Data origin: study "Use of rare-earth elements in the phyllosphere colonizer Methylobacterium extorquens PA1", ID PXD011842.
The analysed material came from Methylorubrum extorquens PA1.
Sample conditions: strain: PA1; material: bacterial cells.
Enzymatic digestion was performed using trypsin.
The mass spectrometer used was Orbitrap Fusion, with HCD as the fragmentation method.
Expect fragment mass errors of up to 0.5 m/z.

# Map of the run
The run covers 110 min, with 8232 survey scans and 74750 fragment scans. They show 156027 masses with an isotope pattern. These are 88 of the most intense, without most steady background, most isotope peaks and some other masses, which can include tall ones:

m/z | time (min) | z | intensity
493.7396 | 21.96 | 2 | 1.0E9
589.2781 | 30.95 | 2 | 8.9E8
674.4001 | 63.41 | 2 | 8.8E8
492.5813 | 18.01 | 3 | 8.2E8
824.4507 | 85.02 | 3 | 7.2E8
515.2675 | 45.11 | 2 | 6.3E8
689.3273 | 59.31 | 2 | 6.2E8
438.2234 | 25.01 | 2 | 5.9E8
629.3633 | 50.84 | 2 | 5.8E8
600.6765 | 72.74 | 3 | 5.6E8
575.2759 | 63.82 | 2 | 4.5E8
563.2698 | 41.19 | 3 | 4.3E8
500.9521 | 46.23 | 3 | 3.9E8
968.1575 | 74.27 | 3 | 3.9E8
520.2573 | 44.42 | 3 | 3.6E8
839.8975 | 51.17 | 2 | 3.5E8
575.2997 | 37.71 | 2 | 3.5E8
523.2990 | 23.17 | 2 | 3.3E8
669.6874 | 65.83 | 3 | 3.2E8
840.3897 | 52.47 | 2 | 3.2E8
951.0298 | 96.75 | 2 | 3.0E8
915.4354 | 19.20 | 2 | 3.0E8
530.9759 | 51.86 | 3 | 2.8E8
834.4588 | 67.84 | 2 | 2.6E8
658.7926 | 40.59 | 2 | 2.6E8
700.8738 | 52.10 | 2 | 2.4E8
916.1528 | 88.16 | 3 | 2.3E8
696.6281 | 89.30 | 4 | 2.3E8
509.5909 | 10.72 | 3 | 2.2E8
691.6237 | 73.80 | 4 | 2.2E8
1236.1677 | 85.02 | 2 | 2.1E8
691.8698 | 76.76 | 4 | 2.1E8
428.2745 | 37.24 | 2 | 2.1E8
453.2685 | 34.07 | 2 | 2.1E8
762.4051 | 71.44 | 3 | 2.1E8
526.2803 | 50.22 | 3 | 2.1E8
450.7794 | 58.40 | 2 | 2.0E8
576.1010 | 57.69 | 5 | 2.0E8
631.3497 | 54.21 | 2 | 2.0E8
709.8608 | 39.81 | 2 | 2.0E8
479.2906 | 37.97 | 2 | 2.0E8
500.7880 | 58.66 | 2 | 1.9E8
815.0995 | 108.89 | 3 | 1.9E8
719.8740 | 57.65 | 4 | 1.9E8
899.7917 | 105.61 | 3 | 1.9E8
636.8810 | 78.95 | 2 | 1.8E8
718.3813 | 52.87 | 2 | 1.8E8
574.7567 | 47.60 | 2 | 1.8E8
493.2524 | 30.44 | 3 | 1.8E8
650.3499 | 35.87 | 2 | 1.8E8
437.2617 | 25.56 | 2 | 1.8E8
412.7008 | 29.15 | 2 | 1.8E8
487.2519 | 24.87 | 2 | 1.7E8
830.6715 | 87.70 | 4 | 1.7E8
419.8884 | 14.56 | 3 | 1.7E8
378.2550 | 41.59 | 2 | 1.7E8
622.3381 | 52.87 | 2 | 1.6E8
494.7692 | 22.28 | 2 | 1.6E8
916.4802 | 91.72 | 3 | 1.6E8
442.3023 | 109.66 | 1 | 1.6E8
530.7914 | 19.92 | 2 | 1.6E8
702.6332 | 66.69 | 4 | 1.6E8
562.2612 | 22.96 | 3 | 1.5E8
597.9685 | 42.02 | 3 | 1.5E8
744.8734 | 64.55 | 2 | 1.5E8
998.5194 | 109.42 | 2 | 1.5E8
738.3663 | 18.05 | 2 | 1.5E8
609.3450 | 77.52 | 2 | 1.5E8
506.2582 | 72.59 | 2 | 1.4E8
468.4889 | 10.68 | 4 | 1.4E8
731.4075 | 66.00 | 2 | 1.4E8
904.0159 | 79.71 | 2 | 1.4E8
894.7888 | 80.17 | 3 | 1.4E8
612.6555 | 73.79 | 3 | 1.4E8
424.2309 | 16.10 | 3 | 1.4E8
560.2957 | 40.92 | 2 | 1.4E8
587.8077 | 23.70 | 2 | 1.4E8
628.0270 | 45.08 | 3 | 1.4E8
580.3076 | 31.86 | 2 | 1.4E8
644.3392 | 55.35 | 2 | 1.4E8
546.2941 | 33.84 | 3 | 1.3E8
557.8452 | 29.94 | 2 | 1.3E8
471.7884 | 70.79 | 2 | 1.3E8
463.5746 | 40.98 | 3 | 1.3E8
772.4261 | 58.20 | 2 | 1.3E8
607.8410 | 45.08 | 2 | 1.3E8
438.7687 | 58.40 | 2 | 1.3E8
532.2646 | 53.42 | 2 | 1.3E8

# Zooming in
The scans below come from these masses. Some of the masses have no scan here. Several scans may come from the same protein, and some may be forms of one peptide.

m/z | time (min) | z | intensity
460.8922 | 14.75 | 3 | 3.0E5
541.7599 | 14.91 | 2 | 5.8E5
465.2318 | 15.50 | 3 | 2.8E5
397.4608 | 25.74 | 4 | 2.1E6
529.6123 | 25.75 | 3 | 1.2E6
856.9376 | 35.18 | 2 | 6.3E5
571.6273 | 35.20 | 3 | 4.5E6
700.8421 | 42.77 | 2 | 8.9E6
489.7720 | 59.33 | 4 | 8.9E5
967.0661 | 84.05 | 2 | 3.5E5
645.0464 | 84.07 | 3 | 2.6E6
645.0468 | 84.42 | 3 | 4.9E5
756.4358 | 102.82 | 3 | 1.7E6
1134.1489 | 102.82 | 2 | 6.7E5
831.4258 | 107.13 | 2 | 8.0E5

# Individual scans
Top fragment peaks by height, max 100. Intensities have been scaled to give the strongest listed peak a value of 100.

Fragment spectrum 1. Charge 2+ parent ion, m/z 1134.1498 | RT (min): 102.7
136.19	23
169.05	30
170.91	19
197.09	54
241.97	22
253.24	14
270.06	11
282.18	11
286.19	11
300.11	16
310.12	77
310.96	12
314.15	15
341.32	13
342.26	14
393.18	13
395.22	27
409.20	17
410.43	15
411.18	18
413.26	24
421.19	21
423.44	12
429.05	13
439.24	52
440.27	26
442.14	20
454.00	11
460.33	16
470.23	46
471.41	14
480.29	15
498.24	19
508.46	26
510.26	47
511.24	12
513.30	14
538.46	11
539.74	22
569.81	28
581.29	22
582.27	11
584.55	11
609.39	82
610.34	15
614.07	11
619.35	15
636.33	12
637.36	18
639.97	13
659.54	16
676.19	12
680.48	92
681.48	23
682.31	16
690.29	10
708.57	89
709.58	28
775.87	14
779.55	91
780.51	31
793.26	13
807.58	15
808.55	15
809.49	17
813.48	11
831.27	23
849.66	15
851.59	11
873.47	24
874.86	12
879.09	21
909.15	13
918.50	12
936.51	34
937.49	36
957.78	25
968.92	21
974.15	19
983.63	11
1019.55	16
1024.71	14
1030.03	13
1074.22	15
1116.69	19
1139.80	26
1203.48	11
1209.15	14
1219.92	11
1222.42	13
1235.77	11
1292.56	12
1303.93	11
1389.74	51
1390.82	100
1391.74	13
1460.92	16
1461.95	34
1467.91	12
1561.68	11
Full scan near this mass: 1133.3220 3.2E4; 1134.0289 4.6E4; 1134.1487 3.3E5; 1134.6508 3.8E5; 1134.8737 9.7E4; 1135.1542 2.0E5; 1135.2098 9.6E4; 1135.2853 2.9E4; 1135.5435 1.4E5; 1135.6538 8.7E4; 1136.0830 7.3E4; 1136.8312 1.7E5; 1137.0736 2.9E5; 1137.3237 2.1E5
Best candidate: VVPVIEAVAPGLSVPISIDTYK
Confidence: firm, 99%
Protein: Dihydropteroate synthase (BK022_03730, A0A1S1P916, Methylorubrum extorquens)
What each peak is:
m/z 136.19: imm(Y)
m/z 310.12: y2+
m/z 393.18: y3-H2O+
m/z 395.22: b4+
m/z 411.18: y3+
m/z 480.29: a5+
m/z 508.46: b5+
m/z 609.39: a6+ or y11-H2O++
m/z 619.35: b6-H2O+
m/z 637.36: b6+
m/z 680.48: a7+
m/z 708.57: b7+
m/z 709.58: b7+ M+1
m/z 779.55: a8+
m/z 807.58: b8+
m/z 918.50: y8-H2O+
m/z 936.51: y8+
m/z 937.49: y18++
m/z 1235.77: y11+
m/z 1292.56: y12+
m/z 1389.74: y13+
m/z 1460.92: y14+

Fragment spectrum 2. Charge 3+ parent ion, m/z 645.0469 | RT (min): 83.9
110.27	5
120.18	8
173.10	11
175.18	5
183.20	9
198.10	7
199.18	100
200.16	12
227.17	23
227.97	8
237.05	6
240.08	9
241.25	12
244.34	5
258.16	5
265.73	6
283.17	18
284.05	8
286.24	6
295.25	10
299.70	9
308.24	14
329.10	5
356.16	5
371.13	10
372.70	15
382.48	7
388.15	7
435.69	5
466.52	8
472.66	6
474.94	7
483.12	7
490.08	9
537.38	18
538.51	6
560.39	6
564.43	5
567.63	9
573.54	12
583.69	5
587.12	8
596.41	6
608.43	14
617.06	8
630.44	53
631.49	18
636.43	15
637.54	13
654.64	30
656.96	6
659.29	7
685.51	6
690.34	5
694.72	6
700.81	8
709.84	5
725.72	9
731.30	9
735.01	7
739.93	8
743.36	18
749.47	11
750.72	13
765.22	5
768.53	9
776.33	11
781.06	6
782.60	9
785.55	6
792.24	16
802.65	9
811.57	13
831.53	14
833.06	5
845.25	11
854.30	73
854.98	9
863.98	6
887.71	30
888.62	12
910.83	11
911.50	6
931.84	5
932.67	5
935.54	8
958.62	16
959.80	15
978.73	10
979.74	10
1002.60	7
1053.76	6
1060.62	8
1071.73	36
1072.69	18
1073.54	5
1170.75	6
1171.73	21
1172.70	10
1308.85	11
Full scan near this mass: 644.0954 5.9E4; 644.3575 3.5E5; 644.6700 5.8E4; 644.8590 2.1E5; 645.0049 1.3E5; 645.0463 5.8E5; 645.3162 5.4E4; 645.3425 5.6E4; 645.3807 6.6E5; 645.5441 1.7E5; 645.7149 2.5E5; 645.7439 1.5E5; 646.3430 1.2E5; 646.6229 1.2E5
Best candidate: LIGSLAAHVLAGSLGADIVR
Confidence: firm, 99%
Protein: Dihydropteroate synthase (BK022_03730, A0A1S1P916, Methylorubrum extorquens)
What each peak is:
m/z 110.27: imm(H)
m/z 175.18: y1+
m/z 199.18: a2+
m/z 227.17: b2+
m/z 371.13: b4+
m/z 382.48: b8++
m/z 537.38: b6-H2O+
m/z 538.51: b6-H2O+ M+1
m/z 573.54: y5+
m/z 587.12: b13-H2O++
m/z 608.43: b7-H2O+
m/z 630.44: y6+
m/z 631.49: y6+ M+1
m/z 654.64: y13++
m/z 725.72: y15++
m/z 743.36: y7+
m/z 854.30: y18++
m/z 887.71: y9+
m/z 888.62: y9+ M+1
m/z 910.83: y19++
m/z 958.62: y10+
m/z 1071.73: y11+
m/z 1072.69: y11+ M+1
m/z 1170.75: y12+

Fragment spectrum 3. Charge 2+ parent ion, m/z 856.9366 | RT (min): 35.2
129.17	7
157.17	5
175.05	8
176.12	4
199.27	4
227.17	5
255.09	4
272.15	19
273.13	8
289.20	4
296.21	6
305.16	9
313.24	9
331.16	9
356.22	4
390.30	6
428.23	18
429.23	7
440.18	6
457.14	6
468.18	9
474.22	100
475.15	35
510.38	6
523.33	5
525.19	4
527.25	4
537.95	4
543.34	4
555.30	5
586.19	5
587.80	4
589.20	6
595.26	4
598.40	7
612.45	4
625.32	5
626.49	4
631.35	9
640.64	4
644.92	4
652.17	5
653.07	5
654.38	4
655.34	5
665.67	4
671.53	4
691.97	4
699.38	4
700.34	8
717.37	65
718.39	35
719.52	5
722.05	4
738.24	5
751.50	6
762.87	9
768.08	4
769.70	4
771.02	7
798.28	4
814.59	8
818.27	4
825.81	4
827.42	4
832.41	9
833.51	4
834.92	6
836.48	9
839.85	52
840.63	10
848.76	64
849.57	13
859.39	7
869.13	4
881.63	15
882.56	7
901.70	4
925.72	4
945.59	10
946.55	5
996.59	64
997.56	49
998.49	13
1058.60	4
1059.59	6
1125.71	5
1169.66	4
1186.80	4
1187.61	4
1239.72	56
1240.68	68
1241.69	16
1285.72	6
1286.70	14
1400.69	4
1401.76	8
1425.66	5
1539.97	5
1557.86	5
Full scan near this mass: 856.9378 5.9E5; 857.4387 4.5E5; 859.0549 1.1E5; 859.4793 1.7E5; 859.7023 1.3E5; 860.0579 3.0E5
Best candidate: GVRDVQLIDQDGQNR
Confidence: firm, 99%
Protein: Translation initiation factor IF-3 (infC, B7KV98, Methylorubrum extorquens)
What each peak is:
m/z 129.17: a2+
m/z 175.05: y1+
m/z 272.15: y2-NH3+
m/z 289.20: y2+
m/z 296.21: b3-NH3+
m/z 313.24: b3+
m/z 428.23: b4+
m/z 429.23: b4+ M+1
m/z 474.22: y4+
m/z 475.15: y4+ M+1
m/z 510.38: b5-NH3+
m/z 527.25: b5+
m/z 589.20: y5+
m/z 655.34: b6+
m/z 699.38: y6-H2O+
m/z 700.34: y6-NH3+
m/z 717.37: y6+
m/z 718.39: y6+ M+1
m/z 751.50: b7-NH3+
m/z 832.41: y7+
m/z 833.51: y7+ M+1
m/z 881.63: b8+
m/z 882.56: b8+ M+1
m/z 945.59: y8+
m/z 946.55: y8+ M+1
m/z 996.59: b9+
m/z 997.56: b9+ M+1
m/z 1058.60: y9+
m/z 1169.66: y10-NH3+
m/z 1239.72: b11+
m/z 1285.72: y11+
m/z 1400.69: y12+

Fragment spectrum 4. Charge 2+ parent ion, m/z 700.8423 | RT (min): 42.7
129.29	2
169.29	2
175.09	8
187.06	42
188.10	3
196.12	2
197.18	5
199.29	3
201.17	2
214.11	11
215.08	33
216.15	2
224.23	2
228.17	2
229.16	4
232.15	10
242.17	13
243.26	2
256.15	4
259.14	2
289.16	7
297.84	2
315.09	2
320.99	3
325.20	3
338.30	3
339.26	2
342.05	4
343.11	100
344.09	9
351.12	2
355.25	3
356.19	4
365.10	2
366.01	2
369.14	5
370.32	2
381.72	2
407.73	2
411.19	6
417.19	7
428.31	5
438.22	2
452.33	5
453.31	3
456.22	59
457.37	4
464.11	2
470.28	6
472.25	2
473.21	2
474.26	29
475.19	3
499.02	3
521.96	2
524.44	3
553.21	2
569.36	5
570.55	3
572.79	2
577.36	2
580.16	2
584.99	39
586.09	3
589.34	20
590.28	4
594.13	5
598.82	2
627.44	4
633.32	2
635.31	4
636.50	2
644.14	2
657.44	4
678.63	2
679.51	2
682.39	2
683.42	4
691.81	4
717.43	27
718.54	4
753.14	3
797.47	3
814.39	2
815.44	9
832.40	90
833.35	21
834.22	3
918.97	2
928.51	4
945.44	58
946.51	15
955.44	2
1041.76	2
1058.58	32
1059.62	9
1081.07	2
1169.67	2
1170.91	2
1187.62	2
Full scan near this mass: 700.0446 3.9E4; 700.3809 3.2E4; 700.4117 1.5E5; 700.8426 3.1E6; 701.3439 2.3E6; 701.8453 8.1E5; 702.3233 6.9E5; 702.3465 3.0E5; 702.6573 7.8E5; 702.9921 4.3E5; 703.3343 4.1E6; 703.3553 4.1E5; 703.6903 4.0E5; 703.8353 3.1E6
Against scan 3, the neutral mass is about 312.19 Da lighter. The peaks in common include that scan's y1+, y2+, y4+, y5+, y6+, y7+, y8+ and y9+. Moved by the same mass: scan 3's b5+ to 215.08 (b2+ here), b6+ to 343.11 (b3+ here), b8+ to 569.36 (b5+ here).
Best candidate: DVQLIDQDGQNR
Confidence: firm, 99%
Protein: Translation initiation factor IF-3 (infC, B7KV98, Methylorubrum extorquens)
What each peak is:
m/z 175.09: y1+
m/z 187.06: a2+
m/z 197.18: b2-H2O+
m/z 215.08: b2+
m/z 289.16: y2+
m/z 315.09: a3+
m/z 325.20: b3-H2O+
m/z 343.11: b3+
m/z 417.19: y3+
m/z 428.31: a4+
m/z 456.22: b4+
m/z 457.37: b4+ M+1
m/z 473.21: y8++
m/z 474.26: y4+
m/z 475.19: y4+ M+1
m/z 569.36: b5+
m/z 570.55: b5+ M+1
m/z 584.99: y10-H2O++
m/z 589.34: y5+
m/z 590.28: y5+ M+1
m/z 691.81: precursor-H2O++
m/z 717.43: y6+
m/z 718.54: y6+ M+1
m/z 814.39: y7-H2O+
m/z 832.40: y7+
m/z 833.35: y7+ M+1
m/z 928.51: y8-NH3+
m/z 945.44: y8+
m/z 946.51: y8+ M+1
m/z 1058.58: y9+
m/z 1059.62: y9+ M+1

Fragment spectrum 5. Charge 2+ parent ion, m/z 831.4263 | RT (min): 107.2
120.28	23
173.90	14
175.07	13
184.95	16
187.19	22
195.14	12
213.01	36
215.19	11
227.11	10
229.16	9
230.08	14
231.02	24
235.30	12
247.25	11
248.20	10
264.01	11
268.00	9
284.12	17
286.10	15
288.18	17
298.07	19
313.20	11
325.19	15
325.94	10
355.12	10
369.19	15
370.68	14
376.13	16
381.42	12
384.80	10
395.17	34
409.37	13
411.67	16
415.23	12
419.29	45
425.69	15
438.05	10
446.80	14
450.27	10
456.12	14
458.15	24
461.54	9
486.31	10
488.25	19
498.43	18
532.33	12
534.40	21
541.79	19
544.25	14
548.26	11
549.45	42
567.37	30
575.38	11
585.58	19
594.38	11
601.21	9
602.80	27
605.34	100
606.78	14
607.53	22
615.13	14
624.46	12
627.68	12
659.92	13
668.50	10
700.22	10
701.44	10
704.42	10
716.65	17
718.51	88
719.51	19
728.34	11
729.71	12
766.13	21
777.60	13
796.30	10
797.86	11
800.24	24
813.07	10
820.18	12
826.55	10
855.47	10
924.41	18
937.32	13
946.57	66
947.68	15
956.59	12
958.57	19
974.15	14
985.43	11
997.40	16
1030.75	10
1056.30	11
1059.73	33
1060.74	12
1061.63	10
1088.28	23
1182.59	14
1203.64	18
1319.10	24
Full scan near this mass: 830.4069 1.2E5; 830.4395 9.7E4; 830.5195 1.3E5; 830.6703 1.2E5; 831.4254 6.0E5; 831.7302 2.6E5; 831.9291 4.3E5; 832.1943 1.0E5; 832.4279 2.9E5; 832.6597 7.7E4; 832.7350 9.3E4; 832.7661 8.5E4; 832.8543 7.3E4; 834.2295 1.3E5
Best candidate: ETIDGSLDIIADMLR
Confidence: firm, 99%
Protein: a variant or close relative of Dihydropteroate synthase (BK022_03730, A0A1S1P916, Methylorubrum extorquens)
What each peak is:
m/z 213.01: b2-H2O+
m/z 231.02: b2+
m/z 288.18: y2+
m/z 419.29: y3+
m/z 488.25: a5+
m/z 534.40: y4+
m/z 575.38: a6+
m/z 605.34: y5+
m/z 659.92: y12++
m/z 701.44: y6-NH3+
m/z 716.65: y13++ or b7+
m/z 718.51: y6+
m/z 719.51: y6+ M+1
m/z 946.57: y8+
m/z 947.68: y8+ M+1
m/z 1059.73: y9+
m/z 1060.74: y9+ M+1
m/z 1203.64: y11+

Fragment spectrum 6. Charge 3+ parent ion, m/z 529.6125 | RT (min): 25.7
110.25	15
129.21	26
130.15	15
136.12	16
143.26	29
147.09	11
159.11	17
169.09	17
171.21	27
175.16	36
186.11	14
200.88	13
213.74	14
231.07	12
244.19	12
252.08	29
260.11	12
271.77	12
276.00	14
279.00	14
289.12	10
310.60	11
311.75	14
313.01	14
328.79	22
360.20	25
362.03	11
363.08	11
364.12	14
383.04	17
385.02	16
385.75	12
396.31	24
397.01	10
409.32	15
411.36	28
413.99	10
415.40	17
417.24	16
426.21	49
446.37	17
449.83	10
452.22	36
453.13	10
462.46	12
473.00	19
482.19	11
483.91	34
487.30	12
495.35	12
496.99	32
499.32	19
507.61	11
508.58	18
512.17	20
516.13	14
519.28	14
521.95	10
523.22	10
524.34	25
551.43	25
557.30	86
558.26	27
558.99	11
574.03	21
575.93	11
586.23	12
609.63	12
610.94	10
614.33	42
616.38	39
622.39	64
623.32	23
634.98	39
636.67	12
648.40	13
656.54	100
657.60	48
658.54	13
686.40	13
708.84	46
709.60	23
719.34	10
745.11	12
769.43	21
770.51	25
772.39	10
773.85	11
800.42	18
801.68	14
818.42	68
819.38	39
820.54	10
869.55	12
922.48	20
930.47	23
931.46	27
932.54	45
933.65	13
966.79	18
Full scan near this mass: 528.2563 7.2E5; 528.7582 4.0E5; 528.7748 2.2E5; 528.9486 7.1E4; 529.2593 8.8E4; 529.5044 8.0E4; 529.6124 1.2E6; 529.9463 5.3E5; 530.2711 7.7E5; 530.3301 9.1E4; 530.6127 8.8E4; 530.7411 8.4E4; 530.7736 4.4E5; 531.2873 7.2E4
Best candidate: VAADHGAPVIVMHNR
Confidence: firm, 99%
Protein: Dihydropteroate synthase (BK022_03730, A0A1S1P916, Methylorubrum extorquens)
What each peak is:
m/z 110.25: imm(H)
m/z 171.21: b2+
m/z 175.16: y1+
m/z 289.12: y2+
m/z 311.75: b7++
m/z 360.20: b8++
m/z 426.21: y3+
m/z 496.99: y14+++
m/z 516.13: b11++
m/z 551.43: b6+
m/z 557.30: y4+
m/z 558.26: y4+ M+1
m/z 622.39: b7+
m/z 623.32: b7+ M+1
m/z 656.54: y5+
m/z 657.60: y5+ M+1
m/z 708.84: y13++
m/z 719.34: b8+
m/z 769.43: y6+
m/z 818.42: b9+
m/z 819.38: b9+ M+1
m/z 931.46: b10+

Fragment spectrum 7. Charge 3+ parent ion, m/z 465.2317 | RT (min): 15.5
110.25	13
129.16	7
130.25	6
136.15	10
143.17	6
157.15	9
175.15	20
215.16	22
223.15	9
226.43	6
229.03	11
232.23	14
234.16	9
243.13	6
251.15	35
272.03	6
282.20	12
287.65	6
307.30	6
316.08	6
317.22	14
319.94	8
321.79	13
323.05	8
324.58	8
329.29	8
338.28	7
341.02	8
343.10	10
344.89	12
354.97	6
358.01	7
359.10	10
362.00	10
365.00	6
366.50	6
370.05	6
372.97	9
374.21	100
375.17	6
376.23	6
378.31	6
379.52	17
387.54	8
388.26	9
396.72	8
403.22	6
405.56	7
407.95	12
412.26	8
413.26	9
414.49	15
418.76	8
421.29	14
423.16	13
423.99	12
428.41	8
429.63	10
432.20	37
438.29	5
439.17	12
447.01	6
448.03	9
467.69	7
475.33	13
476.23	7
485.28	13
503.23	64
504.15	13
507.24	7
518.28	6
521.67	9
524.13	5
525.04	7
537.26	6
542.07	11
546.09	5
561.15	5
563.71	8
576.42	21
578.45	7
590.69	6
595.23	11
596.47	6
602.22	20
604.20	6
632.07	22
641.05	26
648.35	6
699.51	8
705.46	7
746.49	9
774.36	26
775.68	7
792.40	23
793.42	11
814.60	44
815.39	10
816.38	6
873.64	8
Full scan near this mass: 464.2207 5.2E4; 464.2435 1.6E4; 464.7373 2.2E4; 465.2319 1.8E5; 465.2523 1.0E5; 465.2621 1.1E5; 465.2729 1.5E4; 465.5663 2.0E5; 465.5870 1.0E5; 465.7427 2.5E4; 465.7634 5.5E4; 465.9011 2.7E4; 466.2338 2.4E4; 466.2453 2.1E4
Best candidate: LHPDQGGSVEGAAR
Confidence: firm, 99%
Protein: DnaJ domain-containing protein (KEC54_27355, A0AAX3WHP4, Methylorubrum extorquens)
What each peak is:
m/z 157.15: y1-H2O+
m/z 175.15: y1+
m/z 223.15: a2+
m/z 232.23: b4++
m/z 251.15: b2+
m/z 317.22: y3+
m/z 374.21: y4+
m/z 375.17: y4+ M+1
m/z 396.72: b8++
m/z 485.28: y5-H2O+
m/z 503.23: y5+
m/z 504.15: y5+ M+1
m/z 641.05: y13++
m/z 648.35: b6+
m/z 705.46: b7+
m/z 746.49: y8+
m/z 774.36: b8-H2O+
m/z 792.40: b8+
m/z 793.42: b8+ M+1

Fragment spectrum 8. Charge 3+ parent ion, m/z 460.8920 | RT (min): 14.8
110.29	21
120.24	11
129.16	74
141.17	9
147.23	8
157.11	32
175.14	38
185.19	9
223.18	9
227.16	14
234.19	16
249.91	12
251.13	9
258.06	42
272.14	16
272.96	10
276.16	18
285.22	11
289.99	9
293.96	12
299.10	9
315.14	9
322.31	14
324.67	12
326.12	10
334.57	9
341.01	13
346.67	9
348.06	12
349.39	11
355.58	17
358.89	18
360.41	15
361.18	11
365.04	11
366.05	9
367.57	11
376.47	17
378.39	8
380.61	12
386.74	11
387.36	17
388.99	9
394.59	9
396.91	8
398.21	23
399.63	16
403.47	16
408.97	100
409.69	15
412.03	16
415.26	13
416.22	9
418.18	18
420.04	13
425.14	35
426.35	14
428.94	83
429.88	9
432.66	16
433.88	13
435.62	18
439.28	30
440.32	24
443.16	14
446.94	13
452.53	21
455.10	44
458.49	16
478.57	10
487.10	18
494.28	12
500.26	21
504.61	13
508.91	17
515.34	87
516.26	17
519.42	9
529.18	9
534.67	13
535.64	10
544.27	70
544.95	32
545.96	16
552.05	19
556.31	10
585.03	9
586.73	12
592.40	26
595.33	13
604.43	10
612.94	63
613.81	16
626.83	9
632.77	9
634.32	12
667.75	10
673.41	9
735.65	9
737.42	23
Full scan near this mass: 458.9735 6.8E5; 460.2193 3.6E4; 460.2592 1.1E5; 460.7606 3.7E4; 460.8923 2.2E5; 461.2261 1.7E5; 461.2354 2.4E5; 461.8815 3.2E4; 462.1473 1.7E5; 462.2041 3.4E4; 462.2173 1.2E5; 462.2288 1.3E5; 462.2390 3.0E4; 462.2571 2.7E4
Best candidate: (+43.01)-LHDRETAPQDR
Confidence: good, 85%
Protein: Dihydropteroate synthase (BK022_03730, A0A1S1P916, Methylorubrum extorquens)
What each peak is:
m/z 129.16: a1+
m/z 157.11: b1+
m/z 175.14: y1+
m/z 276.16: b2-H2O+
m/z 398.21: b6++
m/z 408.97: y7++ or y10+++
m/z 418.18: y3+
m/z 455.10: precursor-H2O+++
m/z 515.34: y4+
m/z 516.26: y4+ M+1
m/z 544.27: y9++
m/z 612.94: y10++

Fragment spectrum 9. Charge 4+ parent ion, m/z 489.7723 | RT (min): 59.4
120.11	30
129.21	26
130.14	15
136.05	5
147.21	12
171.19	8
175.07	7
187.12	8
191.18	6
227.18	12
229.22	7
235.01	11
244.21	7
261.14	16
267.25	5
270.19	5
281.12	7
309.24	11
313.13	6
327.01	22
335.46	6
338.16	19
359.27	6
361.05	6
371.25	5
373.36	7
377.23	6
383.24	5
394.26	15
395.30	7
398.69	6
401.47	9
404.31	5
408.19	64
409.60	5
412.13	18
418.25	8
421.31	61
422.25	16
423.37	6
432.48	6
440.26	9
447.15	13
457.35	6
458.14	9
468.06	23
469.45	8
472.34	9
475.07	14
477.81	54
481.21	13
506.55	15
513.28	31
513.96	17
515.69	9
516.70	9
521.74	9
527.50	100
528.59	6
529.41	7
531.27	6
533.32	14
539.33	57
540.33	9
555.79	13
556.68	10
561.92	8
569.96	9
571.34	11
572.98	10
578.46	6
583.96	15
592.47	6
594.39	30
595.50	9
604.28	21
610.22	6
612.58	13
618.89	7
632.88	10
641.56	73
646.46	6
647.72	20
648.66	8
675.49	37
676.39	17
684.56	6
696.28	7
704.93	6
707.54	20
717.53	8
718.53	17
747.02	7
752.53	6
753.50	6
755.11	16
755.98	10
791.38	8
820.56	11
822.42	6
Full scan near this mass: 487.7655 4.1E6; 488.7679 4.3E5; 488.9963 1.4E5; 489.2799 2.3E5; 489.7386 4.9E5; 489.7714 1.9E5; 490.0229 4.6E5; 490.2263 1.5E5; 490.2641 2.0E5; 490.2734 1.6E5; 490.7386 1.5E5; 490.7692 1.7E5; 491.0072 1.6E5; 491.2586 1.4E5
Best candidate: RAGIRDGDIVLDPGIGFGK
Confidence: firm, 99%
Protein: Dihydropteroate synthase (BK022_03730, A0A1S1P916, Methylorubrum extorquens)
What each peak is:
m/z 120.11: imm(F)
m/z 147.21: y1+
m/z 187.12: y2-NH3+
m/z 408.19: y4+
m/z 421.31: b8++
m/z 477.81: b9++
m/z 527.50: b10++
m/z 578.46: y6+
m/z 583.96: b11++
m/z 641.56: b12++
m/z 675.49: y7+
m/z 676.39: y7+ M+1
m/z 718.53: b14++

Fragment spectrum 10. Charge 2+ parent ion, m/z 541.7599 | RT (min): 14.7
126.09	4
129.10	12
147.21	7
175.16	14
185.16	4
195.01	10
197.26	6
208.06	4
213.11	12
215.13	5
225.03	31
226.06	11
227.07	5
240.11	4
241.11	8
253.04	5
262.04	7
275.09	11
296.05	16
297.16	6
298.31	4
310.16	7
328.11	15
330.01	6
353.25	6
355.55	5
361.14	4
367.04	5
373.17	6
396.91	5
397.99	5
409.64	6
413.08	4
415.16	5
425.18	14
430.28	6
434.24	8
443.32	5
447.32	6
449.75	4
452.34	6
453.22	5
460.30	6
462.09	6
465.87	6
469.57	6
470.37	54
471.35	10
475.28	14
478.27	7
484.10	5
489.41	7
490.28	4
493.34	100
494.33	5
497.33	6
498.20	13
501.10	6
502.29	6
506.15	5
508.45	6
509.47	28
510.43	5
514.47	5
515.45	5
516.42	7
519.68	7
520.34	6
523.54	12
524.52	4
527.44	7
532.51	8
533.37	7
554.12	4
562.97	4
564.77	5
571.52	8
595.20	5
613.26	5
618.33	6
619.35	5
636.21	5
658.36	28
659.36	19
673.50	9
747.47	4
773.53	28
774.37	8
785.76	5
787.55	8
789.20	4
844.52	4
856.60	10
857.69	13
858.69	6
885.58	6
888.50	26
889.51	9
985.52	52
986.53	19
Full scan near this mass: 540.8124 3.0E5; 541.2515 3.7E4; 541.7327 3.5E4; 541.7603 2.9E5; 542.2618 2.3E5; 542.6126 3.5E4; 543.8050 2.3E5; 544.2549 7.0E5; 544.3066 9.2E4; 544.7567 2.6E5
Best candidate: PPDDSTPPTR
Confidence: firm, 99%
Protein: Dihydropteroate synthase (BK022_03730, A0A1S1P916, Methylorubrum extorquens)
What each peak is:
m/z 175.16: y1+
m/z 195.01: b2+
m/z 310.16: b3+
m/z 373.17: y3+
m/z 425.18: b4+
m/z 452.34: y4-H2O+
m/z 470.37: y4+
m/z 471.35: y4+ M+1
m/z 493.34: y9++
m/z 595.20: b6-H2O+
m/z 613.26: b6+
m/z 658.36: y6+
m/z 773.53: y7+
m/z 774.37: y7+ M+1
m/z 888.50: y8+
m/z 889.51: y8+ M+1
m/z 985.52: y9+
m/z 986.53: y9+ M+1

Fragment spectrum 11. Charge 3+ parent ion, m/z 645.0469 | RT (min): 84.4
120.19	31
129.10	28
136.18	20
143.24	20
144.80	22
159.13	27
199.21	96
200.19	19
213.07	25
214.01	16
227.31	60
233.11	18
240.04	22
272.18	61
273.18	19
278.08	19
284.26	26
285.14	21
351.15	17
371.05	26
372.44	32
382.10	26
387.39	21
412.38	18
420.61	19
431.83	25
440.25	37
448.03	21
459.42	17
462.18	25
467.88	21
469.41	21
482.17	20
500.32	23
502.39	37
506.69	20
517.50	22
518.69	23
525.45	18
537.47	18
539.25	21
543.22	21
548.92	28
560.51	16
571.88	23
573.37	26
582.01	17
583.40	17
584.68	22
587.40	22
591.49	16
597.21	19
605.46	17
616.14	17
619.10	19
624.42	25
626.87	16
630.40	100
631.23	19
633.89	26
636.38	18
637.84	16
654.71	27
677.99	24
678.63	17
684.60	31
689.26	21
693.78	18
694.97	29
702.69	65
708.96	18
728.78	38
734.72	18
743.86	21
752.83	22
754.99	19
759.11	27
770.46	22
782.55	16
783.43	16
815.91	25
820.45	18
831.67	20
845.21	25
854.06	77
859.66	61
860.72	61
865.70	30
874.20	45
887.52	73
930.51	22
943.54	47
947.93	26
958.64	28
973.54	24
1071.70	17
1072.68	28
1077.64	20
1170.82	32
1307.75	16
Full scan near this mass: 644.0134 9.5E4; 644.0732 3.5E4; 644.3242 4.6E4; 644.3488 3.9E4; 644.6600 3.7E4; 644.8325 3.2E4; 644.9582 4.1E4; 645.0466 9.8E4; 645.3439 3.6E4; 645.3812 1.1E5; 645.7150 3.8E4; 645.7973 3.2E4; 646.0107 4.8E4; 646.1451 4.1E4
Same precursor as scan 2. Shared peaks include scan 2's y5+, y6+, y9+, y10+, y11+, y12+, y13++ and y18++.
Best candidate: LIGSLAAHVLAGSLGADIVR
Confidence: firm, 99%
Protein: Dihydropteroate synthase (BK022_03730, A0A1S1P916, Methylorubrum extorquens)
What each peak is:
m/z 199.21: a2+
m/z 227.31: b2+
m/z 284.26: b3+
m/z 372.44: y7++
m/z 387.39: y3+
m/z 431.83: b9++
m/z 502.39: y4+
m/z 537.47: b6-H2O+
m/z 573.37: y5+
m/z 630.40: y6+
m/z 631.23: y6+ M+1
m/z 654.71: y13++
m/z 854.06: y18++
m/z 887.52: y9+
m/z 958.64: y10+
m/z 1071.70: y11+
m/z 1170.82: y12+
m/z 1307.75: y13+

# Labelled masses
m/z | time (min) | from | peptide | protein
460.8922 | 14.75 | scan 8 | (+43.01)-LHDRETAPQDR | Dihydropteroate synthase (A0A1S1P916)
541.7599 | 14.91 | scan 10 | PPDDSTPPTR | Dihydropteroate synthase (A0A1S1P916)
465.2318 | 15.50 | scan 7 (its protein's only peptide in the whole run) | LHPDQGGSVEGAAR | DnaJ domain-containing protein (A0AAX3WHP4) (rests on one peptide)
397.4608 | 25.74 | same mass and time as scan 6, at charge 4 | VAADHGAPVIVMHNR | Dihydropteroate synthase (A0A1S1P916)
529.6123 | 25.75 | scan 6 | VAADHGAPVIVMHNR | Dihydropteroate synthase (A0A1S1P916)
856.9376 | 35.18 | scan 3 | GVRDVQLIDQDGQNR | infC
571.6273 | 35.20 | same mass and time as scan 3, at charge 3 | GVRDVQLIDQDGQNR | infC
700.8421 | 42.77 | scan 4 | DVQLIDQDGQNR | infC
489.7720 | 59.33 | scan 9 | RAGIRDGDIVLDPGIGFGK | Dihydropteroate synthase (A0A1S1P916)
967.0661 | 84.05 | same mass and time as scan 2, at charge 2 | LIGSLAAHVLAGSLGADIVR | Dihydropteroate synthase (A0A1S1P916)
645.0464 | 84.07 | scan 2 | LIGSLAAHVLAGSLGADIVR | Dihydropteroate synthase (A0A1S1P916)
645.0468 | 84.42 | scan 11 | LIGSLAAHVLAGSLGADIVR | Dihydropteroate synthase (A0A1S1P916)
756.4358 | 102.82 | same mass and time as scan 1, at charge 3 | VVPVIEAVAPGLSVPISIDTYK | Dihydropteroate synthase (A0A1S1P916)
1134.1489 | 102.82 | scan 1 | VVPVIEAVAPGLSVPISIDTYK | Dihydropteroate synthase (A0A1S1P916)
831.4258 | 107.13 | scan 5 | ETIDGSLDIIADMLR | a variant or close relative of Dihydropteroate synthase (A0A1S1P916)

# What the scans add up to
- Scans 1, 2, 5, 6, 8, 9, 10 and 11: 7 peptides of Dihydropteroate synthase (BK022_03730, A0A1S1P916, Methylorubrum extorquens) or of its close relatives.
- Scans 3 and 4: 2 peptides of Translation initiation factor IF-3 (infC, B7KV98, Methylorubrum extorquens). These scans cover residues 17-31 of its 173 residues.